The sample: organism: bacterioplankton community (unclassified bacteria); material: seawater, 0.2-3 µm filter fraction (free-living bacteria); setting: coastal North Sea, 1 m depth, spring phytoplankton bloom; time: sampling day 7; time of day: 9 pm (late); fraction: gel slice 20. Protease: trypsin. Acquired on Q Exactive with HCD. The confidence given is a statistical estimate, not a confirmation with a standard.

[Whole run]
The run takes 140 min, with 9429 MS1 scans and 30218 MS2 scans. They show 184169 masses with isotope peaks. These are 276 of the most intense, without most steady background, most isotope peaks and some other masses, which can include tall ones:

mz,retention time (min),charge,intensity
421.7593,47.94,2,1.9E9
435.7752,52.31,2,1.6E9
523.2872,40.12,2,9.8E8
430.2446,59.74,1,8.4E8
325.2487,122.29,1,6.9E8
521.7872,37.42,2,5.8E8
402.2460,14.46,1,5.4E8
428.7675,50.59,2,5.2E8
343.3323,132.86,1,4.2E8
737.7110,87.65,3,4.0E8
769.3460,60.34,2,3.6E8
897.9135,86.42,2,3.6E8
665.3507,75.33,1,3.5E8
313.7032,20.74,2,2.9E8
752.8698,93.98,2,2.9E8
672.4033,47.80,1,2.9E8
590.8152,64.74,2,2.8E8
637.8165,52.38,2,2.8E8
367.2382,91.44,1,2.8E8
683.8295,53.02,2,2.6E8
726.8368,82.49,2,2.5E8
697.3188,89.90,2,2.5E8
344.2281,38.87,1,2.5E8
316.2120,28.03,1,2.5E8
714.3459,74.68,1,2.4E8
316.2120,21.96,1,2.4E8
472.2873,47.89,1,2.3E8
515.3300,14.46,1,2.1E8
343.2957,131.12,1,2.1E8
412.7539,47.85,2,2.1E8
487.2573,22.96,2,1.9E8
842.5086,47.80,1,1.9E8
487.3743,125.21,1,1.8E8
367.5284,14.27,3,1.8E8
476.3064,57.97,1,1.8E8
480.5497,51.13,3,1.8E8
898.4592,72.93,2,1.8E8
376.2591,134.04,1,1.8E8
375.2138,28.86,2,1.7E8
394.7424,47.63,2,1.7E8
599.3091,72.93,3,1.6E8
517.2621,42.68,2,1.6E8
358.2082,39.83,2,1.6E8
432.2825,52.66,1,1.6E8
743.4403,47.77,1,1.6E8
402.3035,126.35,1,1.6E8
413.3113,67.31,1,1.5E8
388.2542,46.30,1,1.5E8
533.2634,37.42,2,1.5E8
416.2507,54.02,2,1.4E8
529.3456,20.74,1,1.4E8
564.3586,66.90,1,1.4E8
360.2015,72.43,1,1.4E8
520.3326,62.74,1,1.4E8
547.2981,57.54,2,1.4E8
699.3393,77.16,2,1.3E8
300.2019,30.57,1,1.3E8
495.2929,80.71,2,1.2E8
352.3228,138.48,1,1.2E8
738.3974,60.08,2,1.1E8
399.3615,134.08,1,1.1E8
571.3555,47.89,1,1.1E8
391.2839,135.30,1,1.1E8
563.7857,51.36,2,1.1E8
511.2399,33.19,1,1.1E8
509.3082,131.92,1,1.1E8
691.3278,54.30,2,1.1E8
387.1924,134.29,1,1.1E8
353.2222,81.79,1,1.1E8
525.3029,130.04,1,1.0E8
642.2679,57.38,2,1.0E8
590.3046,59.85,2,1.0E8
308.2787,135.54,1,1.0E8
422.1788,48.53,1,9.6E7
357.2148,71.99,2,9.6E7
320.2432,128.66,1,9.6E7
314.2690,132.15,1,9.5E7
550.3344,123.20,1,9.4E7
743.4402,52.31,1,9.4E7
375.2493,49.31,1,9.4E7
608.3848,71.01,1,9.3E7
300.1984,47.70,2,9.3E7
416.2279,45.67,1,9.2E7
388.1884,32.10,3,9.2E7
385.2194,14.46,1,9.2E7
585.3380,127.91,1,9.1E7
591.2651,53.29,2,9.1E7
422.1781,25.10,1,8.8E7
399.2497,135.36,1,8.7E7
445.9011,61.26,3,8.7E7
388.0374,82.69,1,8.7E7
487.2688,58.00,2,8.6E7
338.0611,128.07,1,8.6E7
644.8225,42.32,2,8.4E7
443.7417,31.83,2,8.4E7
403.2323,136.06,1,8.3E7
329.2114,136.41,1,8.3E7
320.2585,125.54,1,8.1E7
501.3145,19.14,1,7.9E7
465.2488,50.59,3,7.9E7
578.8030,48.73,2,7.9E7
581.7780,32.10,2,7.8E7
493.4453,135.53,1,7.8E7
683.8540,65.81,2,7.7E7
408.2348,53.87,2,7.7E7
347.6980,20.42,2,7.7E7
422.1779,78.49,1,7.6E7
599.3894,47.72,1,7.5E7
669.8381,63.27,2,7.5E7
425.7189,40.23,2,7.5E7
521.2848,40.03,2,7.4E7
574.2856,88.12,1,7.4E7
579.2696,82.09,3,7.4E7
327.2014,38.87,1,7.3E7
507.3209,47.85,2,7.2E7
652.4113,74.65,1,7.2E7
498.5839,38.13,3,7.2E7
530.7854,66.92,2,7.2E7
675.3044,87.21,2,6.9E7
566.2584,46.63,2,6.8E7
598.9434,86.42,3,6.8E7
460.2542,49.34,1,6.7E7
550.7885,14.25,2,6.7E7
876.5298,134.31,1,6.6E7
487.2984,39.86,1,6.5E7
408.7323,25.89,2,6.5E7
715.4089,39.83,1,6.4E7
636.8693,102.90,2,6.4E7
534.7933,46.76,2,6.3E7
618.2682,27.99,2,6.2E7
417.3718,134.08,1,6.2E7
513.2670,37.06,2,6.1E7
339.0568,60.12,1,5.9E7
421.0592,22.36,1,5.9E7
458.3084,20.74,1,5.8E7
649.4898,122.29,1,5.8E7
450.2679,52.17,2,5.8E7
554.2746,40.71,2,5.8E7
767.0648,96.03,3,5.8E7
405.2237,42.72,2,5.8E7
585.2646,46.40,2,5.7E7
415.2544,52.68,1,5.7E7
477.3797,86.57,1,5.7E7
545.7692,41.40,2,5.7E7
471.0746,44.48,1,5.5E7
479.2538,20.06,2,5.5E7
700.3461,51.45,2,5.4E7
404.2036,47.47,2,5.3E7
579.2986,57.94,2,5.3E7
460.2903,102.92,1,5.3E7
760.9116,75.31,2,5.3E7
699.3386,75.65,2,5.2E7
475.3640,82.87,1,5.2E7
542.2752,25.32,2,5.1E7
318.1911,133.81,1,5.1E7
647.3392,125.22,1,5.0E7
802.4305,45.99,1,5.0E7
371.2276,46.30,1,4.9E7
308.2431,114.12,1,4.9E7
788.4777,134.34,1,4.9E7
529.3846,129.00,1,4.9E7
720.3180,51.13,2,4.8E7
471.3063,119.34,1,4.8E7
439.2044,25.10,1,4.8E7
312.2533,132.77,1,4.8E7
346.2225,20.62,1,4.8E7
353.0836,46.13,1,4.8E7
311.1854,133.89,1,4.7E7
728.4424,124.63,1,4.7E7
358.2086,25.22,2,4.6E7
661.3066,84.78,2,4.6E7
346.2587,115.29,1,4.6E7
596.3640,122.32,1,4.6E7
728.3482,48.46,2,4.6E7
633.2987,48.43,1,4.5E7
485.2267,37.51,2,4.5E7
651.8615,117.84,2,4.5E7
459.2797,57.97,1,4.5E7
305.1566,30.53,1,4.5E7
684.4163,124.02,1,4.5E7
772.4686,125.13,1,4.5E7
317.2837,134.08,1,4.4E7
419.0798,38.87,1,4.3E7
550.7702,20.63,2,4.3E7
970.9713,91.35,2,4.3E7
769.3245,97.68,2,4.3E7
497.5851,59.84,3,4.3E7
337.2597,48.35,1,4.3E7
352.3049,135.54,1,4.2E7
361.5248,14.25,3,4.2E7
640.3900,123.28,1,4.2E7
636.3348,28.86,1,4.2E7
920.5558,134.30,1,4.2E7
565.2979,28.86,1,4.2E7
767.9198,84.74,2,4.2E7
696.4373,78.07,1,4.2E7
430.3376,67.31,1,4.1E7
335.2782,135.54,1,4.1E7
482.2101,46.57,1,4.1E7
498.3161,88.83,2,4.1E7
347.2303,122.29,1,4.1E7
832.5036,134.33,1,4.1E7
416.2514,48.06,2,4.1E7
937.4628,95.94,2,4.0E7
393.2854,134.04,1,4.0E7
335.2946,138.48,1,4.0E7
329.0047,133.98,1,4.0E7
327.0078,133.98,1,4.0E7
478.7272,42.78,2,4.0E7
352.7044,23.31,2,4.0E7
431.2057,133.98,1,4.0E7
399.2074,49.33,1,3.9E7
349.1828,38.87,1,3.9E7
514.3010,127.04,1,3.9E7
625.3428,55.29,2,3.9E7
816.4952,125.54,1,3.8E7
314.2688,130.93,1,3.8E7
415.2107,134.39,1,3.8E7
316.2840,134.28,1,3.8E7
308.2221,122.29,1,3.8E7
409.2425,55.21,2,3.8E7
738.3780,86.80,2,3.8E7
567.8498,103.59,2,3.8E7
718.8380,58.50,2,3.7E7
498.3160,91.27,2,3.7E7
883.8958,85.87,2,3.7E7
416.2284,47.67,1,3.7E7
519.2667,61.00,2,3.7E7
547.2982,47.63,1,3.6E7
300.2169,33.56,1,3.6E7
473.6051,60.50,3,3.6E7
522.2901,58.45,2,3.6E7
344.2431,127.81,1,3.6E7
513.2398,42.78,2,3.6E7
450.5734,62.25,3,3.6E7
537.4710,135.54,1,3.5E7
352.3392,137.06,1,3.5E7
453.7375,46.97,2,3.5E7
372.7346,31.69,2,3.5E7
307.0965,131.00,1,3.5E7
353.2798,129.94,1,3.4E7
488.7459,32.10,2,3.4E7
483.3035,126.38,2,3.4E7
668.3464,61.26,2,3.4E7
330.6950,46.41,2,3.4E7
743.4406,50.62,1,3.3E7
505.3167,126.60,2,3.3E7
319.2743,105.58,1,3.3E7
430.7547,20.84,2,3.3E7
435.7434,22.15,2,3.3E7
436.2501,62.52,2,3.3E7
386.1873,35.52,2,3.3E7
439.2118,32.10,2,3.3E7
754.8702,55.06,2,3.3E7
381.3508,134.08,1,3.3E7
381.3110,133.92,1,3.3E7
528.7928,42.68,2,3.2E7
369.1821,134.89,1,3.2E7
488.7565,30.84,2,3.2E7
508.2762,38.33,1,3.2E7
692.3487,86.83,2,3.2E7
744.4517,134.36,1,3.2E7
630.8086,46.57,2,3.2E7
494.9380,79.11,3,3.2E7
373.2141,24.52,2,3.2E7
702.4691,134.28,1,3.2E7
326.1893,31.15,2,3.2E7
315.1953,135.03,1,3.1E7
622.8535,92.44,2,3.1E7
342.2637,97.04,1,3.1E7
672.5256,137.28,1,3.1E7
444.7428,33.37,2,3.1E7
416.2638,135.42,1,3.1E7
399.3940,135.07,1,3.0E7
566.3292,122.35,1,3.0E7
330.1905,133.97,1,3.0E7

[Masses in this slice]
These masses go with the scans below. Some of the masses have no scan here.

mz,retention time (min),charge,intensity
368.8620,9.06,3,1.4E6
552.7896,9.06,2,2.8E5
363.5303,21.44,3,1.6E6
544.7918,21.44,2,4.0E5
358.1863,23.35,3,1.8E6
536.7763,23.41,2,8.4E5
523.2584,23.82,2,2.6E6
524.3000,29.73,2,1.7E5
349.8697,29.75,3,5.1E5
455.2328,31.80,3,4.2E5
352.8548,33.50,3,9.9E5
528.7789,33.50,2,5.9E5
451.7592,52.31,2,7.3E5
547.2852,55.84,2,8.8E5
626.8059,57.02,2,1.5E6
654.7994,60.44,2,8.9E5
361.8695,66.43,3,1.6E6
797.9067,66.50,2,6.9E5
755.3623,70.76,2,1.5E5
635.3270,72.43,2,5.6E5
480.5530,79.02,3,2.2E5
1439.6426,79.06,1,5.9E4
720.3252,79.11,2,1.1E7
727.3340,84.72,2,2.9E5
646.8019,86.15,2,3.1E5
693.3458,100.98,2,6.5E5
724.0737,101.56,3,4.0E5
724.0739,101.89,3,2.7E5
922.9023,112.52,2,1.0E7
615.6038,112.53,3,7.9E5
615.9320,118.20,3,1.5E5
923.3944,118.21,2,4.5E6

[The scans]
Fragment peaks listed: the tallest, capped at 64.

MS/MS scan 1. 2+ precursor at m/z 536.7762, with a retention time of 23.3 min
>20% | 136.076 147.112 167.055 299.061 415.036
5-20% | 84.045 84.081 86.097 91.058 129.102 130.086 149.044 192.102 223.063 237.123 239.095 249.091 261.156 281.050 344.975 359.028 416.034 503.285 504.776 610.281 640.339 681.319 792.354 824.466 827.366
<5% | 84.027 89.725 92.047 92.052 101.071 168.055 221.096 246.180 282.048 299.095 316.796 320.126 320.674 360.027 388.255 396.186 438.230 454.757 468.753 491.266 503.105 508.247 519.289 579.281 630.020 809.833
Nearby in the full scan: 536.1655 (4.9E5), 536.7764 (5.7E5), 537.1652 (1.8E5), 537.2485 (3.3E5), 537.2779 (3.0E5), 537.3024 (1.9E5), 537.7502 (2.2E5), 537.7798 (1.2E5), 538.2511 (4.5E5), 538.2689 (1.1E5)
Best match: M[Oxidation]TALHDAAVK
Confidence: almost certain
What each peak is:
- 147.112: y1
- 246.180: y2
- 388.255: y4
- 503.285: y5
- 640.339: y6
- 320.674: y6^2+
- 824.466: y8
- 249.091: b2
- 320.126: b3
- 827.366: b8
- 129.102: y1-H2O
- 130.086: y1-NH3
- 221.096: a2
- 504.776: p-CH4SO^2+
- 84.081: Imm-K-NH3
- 86.097: Imm-L/I

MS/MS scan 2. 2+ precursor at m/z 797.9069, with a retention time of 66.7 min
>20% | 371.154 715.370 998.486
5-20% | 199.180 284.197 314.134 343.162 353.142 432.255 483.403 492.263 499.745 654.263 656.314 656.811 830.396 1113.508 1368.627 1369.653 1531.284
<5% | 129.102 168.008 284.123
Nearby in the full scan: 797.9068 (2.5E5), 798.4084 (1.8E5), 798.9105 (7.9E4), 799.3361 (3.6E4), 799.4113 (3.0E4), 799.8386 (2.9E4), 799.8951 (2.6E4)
Best match: LLGPTDPADGPEGSIR
Confidence: highly likely
What each peak is:
- 432.255: y4
- 715.370: y7
- 830.396: y8
- 998.486: y10
- 499.745: y10^2+
- 1113.508: y11
- 656.314: y13^2+
- 1368.627: y14
- 284.197: b3
- 199.180: a2
- 284.123: internal DPA
- 314.134: internal PTD
- 371.154: internal GPTD
- 656.811: y13^2+ M+1

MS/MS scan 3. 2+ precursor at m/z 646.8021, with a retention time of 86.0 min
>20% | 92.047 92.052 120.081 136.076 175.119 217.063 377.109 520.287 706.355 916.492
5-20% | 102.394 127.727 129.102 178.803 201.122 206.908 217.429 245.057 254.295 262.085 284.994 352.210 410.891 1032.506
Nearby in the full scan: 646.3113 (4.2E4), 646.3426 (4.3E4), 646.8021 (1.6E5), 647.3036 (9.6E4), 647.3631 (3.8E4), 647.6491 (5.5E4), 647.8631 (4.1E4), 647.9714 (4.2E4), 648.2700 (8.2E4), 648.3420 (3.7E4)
Best match: M[Oxidation]NDPIADMLTR
Confidence: almost certain
What each peak is:
- 175.119: y1
- 520.287: y4
- 706.355: y6
- 916.492: y8
- 262.085: b2
- 377.109: b3
- 245.057: b2-NH3

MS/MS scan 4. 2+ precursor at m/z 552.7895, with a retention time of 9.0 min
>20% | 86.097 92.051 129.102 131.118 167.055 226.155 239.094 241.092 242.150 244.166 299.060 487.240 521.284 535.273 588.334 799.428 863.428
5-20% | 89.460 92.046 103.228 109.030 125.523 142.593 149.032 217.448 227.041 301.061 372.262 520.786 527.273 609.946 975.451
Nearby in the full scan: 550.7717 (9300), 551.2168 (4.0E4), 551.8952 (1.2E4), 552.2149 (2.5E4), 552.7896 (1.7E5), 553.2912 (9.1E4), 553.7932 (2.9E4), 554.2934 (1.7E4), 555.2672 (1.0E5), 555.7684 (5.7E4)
Best match: LQM[Oxidation]QSEKPK
Confidence: almost certain
What each peak is:
- 244.166: y2
- 372.262: y3
- 588.334: y5
- 863.428: y7
- 242.150: b2
- 129.102: y1-H2O
- 226.155: y2-H2O
- 799.428: y7-CH4SO
- 487.240: y8-H2O^2+
- 86.097: Imm-L/I

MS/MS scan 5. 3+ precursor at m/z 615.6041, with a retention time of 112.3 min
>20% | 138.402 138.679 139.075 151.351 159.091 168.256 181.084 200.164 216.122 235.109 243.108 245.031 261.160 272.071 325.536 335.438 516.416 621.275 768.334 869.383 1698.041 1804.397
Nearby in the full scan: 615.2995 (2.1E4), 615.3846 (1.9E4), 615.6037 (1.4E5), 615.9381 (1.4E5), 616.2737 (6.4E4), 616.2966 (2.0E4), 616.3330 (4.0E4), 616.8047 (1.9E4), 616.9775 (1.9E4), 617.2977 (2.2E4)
Best match: NGALDFGWDTFDEETK
Confidence: highly likely
What each peak is:
- 621.275: y5
- 768.334: y6
- 869.383: y7
- 243.108: b3
- 159.091: Imm-W

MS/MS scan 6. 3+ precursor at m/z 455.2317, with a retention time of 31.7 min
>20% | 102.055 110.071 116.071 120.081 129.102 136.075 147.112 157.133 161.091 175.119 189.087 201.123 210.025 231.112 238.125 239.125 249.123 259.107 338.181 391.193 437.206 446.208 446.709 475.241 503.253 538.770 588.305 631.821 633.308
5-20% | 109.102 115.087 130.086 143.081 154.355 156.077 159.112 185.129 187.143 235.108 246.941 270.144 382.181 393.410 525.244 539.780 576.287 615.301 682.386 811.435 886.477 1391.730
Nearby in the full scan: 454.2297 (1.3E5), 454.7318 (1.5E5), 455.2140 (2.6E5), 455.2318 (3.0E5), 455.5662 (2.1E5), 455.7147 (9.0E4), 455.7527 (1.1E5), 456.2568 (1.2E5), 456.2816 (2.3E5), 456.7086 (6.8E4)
Best match: TSVALSREESER
Confidence: almost certain
What each peak is:
- 175.119: y1
- 391.193: y3
- 446.709: y7^2+
- 503.253: y8^2+
- 538.770: y9^2+
- 588.305: y10^2+
- 631.821: y11^2+
- 189.087: b2
- 270.144: b3-H2O
- 161.091: a2
- 102.055: Imm-E

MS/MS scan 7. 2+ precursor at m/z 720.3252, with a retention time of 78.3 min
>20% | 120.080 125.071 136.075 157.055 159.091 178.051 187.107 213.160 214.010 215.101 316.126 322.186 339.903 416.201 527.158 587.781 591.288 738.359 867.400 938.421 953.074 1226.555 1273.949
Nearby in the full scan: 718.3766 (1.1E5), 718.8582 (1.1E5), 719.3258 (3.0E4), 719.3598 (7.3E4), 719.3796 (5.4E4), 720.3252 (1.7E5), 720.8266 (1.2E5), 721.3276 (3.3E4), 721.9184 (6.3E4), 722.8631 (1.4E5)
Best match: DVTGEAEFPGDFR
Confidence: almost certain
What each peak is:
- 322.186: y2
- 591.288: y5
- 738.359: y6
- 867.400: y7
- 938.421: y8
- 215.101: b2
- 187.107: a2
- 120.080: Imm-F

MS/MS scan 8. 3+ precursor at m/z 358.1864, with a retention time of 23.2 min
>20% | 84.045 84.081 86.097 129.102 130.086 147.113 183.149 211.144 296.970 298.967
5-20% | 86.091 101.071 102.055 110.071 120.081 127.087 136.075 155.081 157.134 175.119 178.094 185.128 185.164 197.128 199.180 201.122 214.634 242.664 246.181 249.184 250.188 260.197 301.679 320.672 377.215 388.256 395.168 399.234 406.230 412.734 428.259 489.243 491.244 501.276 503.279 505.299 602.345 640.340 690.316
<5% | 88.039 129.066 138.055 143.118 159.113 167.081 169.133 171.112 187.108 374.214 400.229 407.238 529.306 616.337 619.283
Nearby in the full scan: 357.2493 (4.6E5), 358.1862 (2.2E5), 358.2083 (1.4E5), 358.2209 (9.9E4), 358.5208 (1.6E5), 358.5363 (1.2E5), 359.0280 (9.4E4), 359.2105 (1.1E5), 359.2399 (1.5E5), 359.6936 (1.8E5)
Same neutral mass as scan 1, at another charge and at about the same time. Shared peaks include scan 1's y1, y2, y4, y5, y6 and y6^2+.
Best match: M[Oxidation]TALHDAAVK
Confidence: almost certain
What each peak is:
- 147.113: y1
- 246.181: y2
- 159.113: y3^2+
- 388.256: y4
- 503.279: y5
- 640.340: y6
- 320.672: y6^2+
- 377.215: y7^2+
- 412.734: y8^2+
- 129.102: y1-H2O
- 130.086: y1-NH3
- 395.168: internal HDAA
- 84.081: Imm-K-NH3
- 86.097: Imm-L/I
- 88.039: Imm-D
- 110.071: Imm-H

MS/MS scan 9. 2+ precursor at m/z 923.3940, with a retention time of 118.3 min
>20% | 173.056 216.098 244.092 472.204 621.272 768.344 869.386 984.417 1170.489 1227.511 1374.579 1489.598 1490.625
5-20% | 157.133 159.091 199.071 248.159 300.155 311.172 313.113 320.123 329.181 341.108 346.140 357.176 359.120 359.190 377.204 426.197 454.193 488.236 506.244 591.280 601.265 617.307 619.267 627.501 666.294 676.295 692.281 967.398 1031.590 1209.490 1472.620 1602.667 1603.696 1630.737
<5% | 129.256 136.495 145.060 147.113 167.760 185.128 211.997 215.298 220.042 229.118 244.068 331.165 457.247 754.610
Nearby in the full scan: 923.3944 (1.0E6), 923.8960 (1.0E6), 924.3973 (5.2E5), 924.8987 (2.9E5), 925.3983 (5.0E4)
Against scan 5, the neutral mass is about 0.98 Da heavier. Shared peaks include scan 5's y5, y6 and y7. Moved by the same mass: scan 5's b3 to 244.092.
Best match: N[Deamidated]GALDFGWDTFDEETK
Confidence: almost certain
What each peak is:
- 147.113: y1
- 248.159: y2
- 377.204: y3
- 506.244: y4
- 621.272: y5
- 768.344: y6
- 869.386: y7
- 984.417: y8
- 1170.489: y9
- 1227.511: y10
- 1374.579: y11
- 1489.598: y12
- 173.056: b2
- 244.092: b3
- 357.176: b4
- 472.204: b5
- 619.267: b6
- 676.295: b7
- 359.190: y3-H2O
- 488.236: y4-H2O
- 967.398: y8-NH3
- 1209.490: y10-H2O
- 454.193: b5-H2O
- 601.265: b6-H2O
- 145.060: a2
- 216.098: a3
- 329.181: a4
- 591.280: a6
- 157.133: internal AL-CO
- 185.128: internal AL
- 229.118: internal LD
- 300.155: internal ALD
- 320.123: internal DFG
- 159.091: Imm-W

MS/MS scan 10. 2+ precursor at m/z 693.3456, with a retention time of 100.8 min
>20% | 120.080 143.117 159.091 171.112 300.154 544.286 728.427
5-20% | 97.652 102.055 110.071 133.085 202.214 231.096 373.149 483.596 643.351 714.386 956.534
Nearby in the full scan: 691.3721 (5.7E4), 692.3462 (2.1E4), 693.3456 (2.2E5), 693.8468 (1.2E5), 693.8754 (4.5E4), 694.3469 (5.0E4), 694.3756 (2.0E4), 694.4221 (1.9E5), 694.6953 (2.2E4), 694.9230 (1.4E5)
Best match: GLEAWDAVPGWGK
Confidence: highly likely
What each peak is:
- 544.286: y5
- 643.351: y6
- 714.386: y7
- 171.112: b2
- 300.154: b3
- 143.117: a2
- 373.149: internal AWD
- 102.055: Imm-E
- 159.091: Imm-W

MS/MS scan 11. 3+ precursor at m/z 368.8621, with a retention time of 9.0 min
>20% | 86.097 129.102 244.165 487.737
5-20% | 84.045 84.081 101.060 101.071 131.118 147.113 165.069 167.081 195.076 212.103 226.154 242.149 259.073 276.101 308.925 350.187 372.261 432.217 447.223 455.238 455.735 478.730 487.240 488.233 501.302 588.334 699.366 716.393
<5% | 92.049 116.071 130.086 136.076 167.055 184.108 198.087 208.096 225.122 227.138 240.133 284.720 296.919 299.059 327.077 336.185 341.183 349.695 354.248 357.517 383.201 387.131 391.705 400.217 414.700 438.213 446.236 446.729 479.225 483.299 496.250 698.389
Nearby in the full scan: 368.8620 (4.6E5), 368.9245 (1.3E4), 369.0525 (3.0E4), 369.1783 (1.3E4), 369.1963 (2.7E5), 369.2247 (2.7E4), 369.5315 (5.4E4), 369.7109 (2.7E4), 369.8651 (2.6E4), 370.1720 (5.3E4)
The same neutral mass as scan 4, at another charge and at about the same time. Recurring here: that scan's b2, y2, y3 and y5.
Best match: LQM[Oxidation]QSEKPK
Confidence: almost certain
What each peak is:
- 147.113: y1
- 244.165: y2
- 372.261: y3
- 501.302: y4
- 588.334: y5
- 716.393: y6
- 432.217: y7^2+
- 496.250: y8^2+
- 242.149: b2
- 129.102: y1-H2O
- 130.086: y1-NH3
- 226.154: y2-H2O
- 227.138: y2-NH3
- 354.248: y3-H2O
- 699.366: y6-NH3
- 349.695: y6-H2O^2+
- 350.187: y6-NH3^2+
- 400.217: y7-CH4SO^2+
- 487.240: y8-H2O^2+
- 487.737: y8-NH3^2+
- 225.122: b2-NH3
- 276.101: internal QM[Oxidation]
- 84.045: Imm-E-H2O
- 84.081: Imm-K-NH3
- 86.097: Imm-L/I
- 101.071: Imm-Q

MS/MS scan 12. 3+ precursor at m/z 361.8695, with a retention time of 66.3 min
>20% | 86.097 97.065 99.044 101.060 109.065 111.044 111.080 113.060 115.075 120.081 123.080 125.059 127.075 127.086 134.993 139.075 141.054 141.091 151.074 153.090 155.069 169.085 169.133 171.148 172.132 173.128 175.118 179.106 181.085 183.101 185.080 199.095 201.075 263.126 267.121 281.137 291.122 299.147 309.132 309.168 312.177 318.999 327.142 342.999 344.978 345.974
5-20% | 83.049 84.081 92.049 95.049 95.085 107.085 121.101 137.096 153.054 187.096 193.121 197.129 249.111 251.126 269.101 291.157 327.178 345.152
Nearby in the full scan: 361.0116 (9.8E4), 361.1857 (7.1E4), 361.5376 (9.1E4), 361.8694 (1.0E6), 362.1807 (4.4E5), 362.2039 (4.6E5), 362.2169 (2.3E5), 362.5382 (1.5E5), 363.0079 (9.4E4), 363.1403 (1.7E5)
Best match: unidentified

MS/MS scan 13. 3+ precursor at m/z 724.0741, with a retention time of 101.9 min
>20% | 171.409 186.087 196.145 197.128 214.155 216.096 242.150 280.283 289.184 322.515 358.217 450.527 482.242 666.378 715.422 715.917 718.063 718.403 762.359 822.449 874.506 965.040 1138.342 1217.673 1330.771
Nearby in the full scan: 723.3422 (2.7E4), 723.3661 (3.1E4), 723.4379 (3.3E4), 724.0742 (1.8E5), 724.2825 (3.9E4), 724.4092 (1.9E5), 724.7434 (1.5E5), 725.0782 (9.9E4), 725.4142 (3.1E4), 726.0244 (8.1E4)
Best match: QLSQANVVITEIKNE[Methyl]TVAAK
Confidence: less likely
Could also be: QLSQANVVITEIK[Methyl]NETVAAK [less likely]
The doubt is over which residue is modified.
What each peak is for the leading candidate:
- 289.184: y3
- 874.506: y8
- 1217.673: y11
- 1330.771: y12
- 715.422: y13^2+
- 965.040: y18^2+
- 242.150: b2
- 822.449: b8-H2O
- 214.155: a2
- 718.063: p-H2O^3+
- 718.403: p-NH3^3+
- 186.087: internal AN
- 715.917: y13^2+ M+1

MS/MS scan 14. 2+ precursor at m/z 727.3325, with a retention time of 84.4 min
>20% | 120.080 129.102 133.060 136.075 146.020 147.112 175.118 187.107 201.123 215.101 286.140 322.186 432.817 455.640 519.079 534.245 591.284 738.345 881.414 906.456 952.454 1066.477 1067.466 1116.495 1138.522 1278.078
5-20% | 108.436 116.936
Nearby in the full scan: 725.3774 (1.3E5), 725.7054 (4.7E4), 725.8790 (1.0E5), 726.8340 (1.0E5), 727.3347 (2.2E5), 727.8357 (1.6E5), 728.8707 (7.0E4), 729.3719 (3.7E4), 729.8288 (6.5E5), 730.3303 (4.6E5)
Against scan 7, the neutral mass is about 14.01 Da heavier. Shared peaks include that scan's b2, y2, y5 and y6. Moved by the same mass: scan 7's y7 to 881.414, y8 to 952.454.
Best match: DVTGEAE[Methyl]FPGDFR
Confidence: highly likely
What each peak is:
- 175.118: y1
- 322.186: y2
- 591.284: y5
- 738.345: y6
- 881.414: y7
- 952.454: y8
- 1138.522: y10
- 215.101: b2
- 187.107: a2
- 201.123: internal VT
- 120.080: Imm-F

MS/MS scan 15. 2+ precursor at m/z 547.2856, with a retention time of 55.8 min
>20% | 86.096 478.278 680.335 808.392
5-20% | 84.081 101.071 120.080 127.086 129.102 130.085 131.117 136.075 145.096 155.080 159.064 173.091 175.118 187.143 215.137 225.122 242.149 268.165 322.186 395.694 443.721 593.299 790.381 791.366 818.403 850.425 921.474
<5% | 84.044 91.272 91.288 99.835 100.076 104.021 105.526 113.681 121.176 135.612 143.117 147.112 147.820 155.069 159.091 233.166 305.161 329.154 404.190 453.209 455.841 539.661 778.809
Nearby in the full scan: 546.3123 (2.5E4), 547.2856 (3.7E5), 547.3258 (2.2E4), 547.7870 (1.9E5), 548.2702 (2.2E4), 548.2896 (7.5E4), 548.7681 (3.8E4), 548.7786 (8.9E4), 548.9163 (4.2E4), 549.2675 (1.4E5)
Best match: ATLQSDGVFR
Confidence: almost certain
What each peak is:
- 175.118: y1
- 322.186: y2
- 478.278: y4
- 593.299: y5
- 680.335: y6
- 808.392: y7
- 921.474: y8
- 173.091: b2
- 305.161: y2-NH3
- 790.381: y7-H2O
- 791.366: y7-NH3
- 395.694: y7-H2O^2+
- 155.080: b2-H2O
- 268.165: b3-H2O
- 145.096: a2
- 187.143: internal TL-CO
- 215.137: internal TL
- 242.149: internal LQ
- 84.044: Imm-Q-NH3
- 86.096: Imm-L/I
- 101.071: Imm-Q
- 120.080: Imm-F

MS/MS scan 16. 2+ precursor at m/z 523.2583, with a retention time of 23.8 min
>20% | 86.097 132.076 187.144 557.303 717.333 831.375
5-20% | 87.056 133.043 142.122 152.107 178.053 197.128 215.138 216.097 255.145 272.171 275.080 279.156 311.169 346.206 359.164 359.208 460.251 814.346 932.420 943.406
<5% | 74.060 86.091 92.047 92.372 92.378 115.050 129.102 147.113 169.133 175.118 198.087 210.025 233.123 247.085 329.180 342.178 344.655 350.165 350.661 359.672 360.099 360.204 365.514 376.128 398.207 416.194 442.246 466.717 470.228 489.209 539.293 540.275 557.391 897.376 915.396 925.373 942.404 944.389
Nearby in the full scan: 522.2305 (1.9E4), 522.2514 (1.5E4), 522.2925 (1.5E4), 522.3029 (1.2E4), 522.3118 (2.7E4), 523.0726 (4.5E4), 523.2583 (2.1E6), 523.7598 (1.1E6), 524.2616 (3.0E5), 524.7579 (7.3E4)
Best match: LTNC[Carbamidomethyl]PTSPR
Confidence: almost certain
What each peak is:
- 175.118: y1
- 272.171: y2
- 460.251: y4
- 557.303: y5
- 279.156: y5^2+
- 717.333: y6
- 831.375: y7
- 416.194: y7^2+
- 932.420: y8
- 466.717: y8^2+
- 215.138: b2
- 329.180: b3
- 489.209: b4
- 255.145: y2-NH3
- 342.178: y3-NH3
- 539.293: y5-H2O
- 540.275: y5-NH3
- 350.165: y6-H2O^2+
- 814.346: y7-NH3
- 915.396: y8-NH3
- 197.128: b2-H2O
- 311.169: b3-H2O
- 187.144: a2
- 198.087: internal TN-H2O
- 216.097: internal TN
- 247.085: internal NC[Carbamidomethyl]-CO
- 275.080: internal NC[Carbamidomethyl]
- 376.128: internal TNC[Carbamidomethyl]
- 74.060: Imm-T
- 86.097: Imm-L/I
- 87.056: Imm-N
- 133.043: Imm-C(cam)

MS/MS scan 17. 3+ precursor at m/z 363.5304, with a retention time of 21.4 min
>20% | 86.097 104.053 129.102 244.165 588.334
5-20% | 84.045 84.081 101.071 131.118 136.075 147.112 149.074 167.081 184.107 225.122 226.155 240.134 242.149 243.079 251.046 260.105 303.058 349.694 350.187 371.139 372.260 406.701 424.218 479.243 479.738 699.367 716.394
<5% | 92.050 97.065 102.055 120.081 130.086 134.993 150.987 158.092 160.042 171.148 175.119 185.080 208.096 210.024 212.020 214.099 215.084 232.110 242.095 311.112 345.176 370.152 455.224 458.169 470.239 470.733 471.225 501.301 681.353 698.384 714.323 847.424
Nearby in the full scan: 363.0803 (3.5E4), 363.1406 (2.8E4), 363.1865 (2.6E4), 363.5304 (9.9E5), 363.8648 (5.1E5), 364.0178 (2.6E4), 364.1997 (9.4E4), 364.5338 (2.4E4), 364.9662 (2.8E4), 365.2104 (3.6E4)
Compared with scan 4, this peptide measures about 16.00 Da lighter. Recurring here: that scan's b2, y2, y3 and y5. Moved by the same mass: scan 4's y7 to 847.424.
Best match: LQMQSEKPK
Confidence: almost certain
What each peak is:
- 147.112: y1
- 244.165: y2
- 372.260: y3
- 501.301: y4
- 588.334: y5
- 716.394: y6
- 847.424: y7
- 424.218: y7^2+
- 242.149: b2
- 129.102: y1-H2O
- 130.086: y1-NH3
- 226.155: y2-H2O
- 698.384: y6-H2O
- 699.367: y6-NH3
- 349.694: y6-H2O^2+
- 350.187: y6-NH3^2+
- 479.243: y8-H2O^2+
- 479.738: y8-NH3^2+
- 225.122: b2-NH3
- 232.110: internal QM-CO
- 260.105: internal QM
- 345.176: internal SEK
- 84.045: Imm-E-H2O
- 84.081: Imm-K-NH3
- 86.097: Imm-L/I
- 101.071: Imm-Q
- 102.055: Imm-E
- 104.053: Imm-M

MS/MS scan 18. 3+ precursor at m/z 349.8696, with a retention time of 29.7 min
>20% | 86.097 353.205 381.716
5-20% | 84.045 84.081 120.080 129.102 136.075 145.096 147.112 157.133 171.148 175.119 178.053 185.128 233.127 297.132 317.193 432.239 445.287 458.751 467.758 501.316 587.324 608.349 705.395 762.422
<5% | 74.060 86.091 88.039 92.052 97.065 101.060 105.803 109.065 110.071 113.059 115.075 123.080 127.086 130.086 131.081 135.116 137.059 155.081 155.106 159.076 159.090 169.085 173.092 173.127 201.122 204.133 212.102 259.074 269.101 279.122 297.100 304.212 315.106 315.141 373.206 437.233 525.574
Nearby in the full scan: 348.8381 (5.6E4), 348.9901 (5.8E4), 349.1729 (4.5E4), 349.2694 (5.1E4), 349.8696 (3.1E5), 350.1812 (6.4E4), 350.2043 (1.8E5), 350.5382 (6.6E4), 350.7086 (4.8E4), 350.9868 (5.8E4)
Best match: LATGPYKAAR
Confidence: almost certain
What each peak is:
- 175.119: y1
- 317.193: y3
- 445.287: y4
- 608.349: y5
- 705.395: y6
- 353.205: y6^2+
- 762.422: y7
- 381.716: y7^2+
- 432.239: y8^2+
- 467.758: y9^2+
- 185.128: b2
- 373.206: y7-NH3^2+
- 458.751: y9-H2O^2+
- 157.133: a2
- 127.086: internal GP-CO
- 131.081: internal TG-CO
- 145.096: internal AT-CO
- 155.081: internal GP
- 159.076: internal TG
- 173.092: internal AT
- 74.060: Imm-T
- 84.081: Imm-K-NH3
- 86.097: Imm-L/I
- 136.075: Imm-Y

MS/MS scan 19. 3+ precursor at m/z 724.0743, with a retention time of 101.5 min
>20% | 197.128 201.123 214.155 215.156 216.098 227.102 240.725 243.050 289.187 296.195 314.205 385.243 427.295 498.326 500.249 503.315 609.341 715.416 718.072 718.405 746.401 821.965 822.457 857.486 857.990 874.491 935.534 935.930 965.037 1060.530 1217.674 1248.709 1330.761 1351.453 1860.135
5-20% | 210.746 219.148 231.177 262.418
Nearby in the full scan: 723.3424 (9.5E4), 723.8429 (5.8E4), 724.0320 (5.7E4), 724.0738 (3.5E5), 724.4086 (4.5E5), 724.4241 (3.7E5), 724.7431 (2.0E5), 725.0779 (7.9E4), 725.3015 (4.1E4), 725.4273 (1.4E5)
Best match: no peptide assigned

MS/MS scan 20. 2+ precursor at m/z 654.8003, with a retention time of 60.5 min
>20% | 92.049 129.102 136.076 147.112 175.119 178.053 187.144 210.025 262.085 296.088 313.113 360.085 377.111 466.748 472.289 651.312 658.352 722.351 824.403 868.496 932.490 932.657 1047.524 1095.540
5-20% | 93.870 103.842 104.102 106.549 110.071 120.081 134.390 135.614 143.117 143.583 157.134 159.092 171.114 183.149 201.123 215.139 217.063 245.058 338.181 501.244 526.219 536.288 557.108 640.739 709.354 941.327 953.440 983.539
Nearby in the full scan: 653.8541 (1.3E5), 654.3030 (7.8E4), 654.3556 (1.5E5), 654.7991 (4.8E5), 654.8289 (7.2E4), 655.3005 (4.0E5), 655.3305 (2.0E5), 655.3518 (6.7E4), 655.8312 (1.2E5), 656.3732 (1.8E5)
Against scan 3, the neutral mass is about 16.00 Da heavier. Recurring here: that scan's b2, b3 and y1. Moved by the same mass: scan 3's y4 to 536.288, y6 to 722.351, y8 to 932.490.
Best match: M[Oxidation]NDPIADM[Oxidation]LTR
Confidence: almost certain
What each peak is:
- 175.119: y1
- 536.288: y4
- 651.312: y5
- 722.351: y6
- 932.490: y8
- 466.748: y8^2+
- 1047.524: y9
- 262.085: b2
- 377.111: b3
- 472.289: y4-CH4SO
- 658.352: y6-CH4SO
- 245.058: b2-NH3
- 313.113: b3-CH4SO
- 360.085: b3-NH3

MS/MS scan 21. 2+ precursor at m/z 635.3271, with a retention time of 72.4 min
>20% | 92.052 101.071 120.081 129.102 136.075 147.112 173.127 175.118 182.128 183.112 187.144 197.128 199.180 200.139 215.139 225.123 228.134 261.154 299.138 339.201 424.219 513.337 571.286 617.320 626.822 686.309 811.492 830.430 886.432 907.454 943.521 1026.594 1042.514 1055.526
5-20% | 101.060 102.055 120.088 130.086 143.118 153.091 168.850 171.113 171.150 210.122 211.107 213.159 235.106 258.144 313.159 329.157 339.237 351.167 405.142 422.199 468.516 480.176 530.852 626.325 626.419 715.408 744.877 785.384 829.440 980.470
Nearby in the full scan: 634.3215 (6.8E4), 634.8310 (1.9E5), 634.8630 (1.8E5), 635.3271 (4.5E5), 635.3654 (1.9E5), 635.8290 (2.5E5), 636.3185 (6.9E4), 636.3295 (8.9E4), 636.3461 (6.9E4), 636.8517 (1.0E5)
Best match: QVGVTVDFYGGK
Confidence: almost certain
What each peak is:
- 147.112: y1
- 261.154: y3
- 424.219: y4
- 571.286: y5
- 686.309: y6
- 785.384: y7
- 886.432: y8
- 1042.514: y10
- 228.134: b2
- 129.102: y1-H2O
- 130.086: y1-NH3
- 210.122: b2-H2O
- 211.107: b2-NH3
- 101.071: a1
- 200.139: a2
- 626.325: p-H2O^2+
- 626.822: p-NH3^2+
- 258.144: internal GVT
- 120.081: Imm-F
- 136.075: Imm-Y

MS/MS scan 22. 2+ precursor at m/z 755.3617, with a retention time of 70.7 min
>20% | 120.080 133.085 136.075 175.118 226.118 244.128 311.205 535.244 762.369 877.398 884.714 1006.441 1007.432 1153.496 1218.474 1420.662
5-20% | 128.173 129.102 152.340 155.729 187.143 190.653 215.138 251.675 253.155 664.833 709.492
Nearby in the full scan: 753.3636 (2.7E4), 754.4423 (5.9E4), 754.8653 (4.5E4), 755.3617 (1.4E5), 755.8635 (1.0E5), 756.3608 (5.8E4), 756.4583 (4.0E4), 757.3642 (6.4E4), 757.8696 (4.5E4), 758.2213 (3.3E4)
Best match: AATIFEDNLGSSER
Confidence: almost certain
What each peak is:
- 175.118: y1
- 535.244: y5
- 762.369: y7
- 877.398: y8
- 1006.441: y9
- 1153.496: y10
- 244.128: b3
- 1420.662: y13-H2O
- 226.118: b3-H2O
- 187.143: internal TI-CO
- 215.138: internal TI
- 120.080: Imm-F

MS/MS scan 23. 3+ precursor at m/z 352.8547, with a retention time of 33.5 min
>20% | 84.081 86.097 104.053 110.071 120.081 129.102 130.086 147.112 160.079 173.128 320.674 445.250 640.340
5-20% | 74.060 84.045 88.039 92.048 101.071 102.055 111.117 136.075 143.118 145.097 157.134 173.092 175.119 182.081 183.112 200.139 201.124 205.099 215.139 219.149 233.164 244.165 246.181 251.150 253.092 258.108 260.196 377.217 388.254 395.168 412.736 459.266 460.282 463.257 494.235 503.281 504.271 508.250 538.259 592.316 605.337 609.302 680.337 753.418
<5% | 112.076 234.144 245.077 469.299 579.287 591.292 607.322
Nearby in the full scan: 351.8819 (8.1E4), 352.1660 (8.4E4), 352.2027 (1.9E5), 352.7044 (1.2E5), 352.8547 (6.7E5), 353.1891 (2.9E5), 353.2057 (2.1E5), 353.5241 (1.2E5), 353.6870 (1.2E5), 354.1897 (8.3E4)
Against scan 8, the neutral mass is about 16.00 Da lighter. Shared peaks include that scan's y1, y2, y4, y5, y6, y6^2+, y7^2+ and y8^2+.
Best match: MTALHDAAVK
Confidence: almost certain
What each peak is:
- 147.112: y1
- 74.060: y1^2+
- 246.181: y2
- 388.254: y4
- 503.281: y5
- 640.340: y6
- 320.674: y6^2+
- 753.418: y7
- 377.217: y7^2+
- 412.736: y8^2+
- 463.257: y9^2+
- 129.102: y1-H2O
- 130.086: y1-NH3
- 205.099: a2
- 145.097: internal TA-CO
- 173.092: internal TA
- 251.150: internal LH
- 253.092: internal HD
- 258.108: internal DAA
- 395.168: internal HDAA
- 84.081: Imm-K-NH3
- 86.097: Imm-L/I
- 88.039: Imm-D
- 104.053: Imm-M
- 110.071: Imm-H

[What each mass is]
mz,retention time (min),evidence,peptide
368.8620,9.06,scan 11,LQM[Oxidation]QSEKPK
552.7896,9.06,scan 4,LQM[Oxidation]QSEKPK
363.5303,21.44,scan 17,LQMQSEKPK
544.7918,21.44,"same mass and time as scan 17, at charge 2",LQMQSEKPK
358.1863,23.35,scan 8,M[Oxidation]TALHDAAVK
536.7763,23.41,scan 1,M[Oxidation]TALHDAAVK
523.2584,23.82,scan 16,LTNC[Carbamidomethyl]PTSPR
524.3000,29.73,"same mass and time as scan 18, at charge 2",LATGPYKAAR
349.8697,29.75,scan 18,LATGPYKAAR
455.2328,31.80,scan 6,TSVALSREESER
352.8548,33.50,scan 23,MTALHDAAVK
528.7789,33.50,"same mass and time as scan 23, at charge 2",MTALHDAAVK
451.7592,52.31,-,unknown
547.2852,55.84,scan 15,ATLQSDGVFR
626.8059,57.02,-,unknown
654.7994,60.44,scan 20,M[Oxidation]NDPIADM[Oxidation]LTR
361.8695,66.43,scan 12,unknown
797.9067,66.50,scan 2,LLGPTDPADGPEGSIR
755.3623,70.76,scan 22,AATIFEDNLGSSER
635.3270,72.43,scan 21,QVGVTVDFYGGK
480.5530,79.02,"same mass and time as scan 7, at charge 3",DVTGEAEFPGDFR
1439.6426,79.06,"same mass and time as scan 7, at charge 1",DVTGEAEFPGDFR
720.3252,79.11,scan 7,DVTGEAEFPGDFR
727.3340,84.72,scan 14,DVTGEAE[Methyl]FPGDFR
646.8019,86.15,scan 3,M[Oxidation]NDPIADMLTR
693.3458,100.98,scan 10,GLEAWDAVPGWGK
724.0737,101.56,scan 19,unknown
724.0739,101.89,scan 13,QLSQANVVITEIKNE[Methyl]TVAAK (only a guess)
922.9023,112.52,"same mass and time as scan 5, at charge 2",NGALDFGWDTFDEETK
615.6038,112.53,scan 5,NGALDFGWDTFDEETK
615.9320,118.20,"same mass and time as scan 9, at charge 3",N[Deamidated]GALDFGWDTFDEETK
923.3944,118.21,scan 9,N[Deamidated]GALDFGWDTFDEETK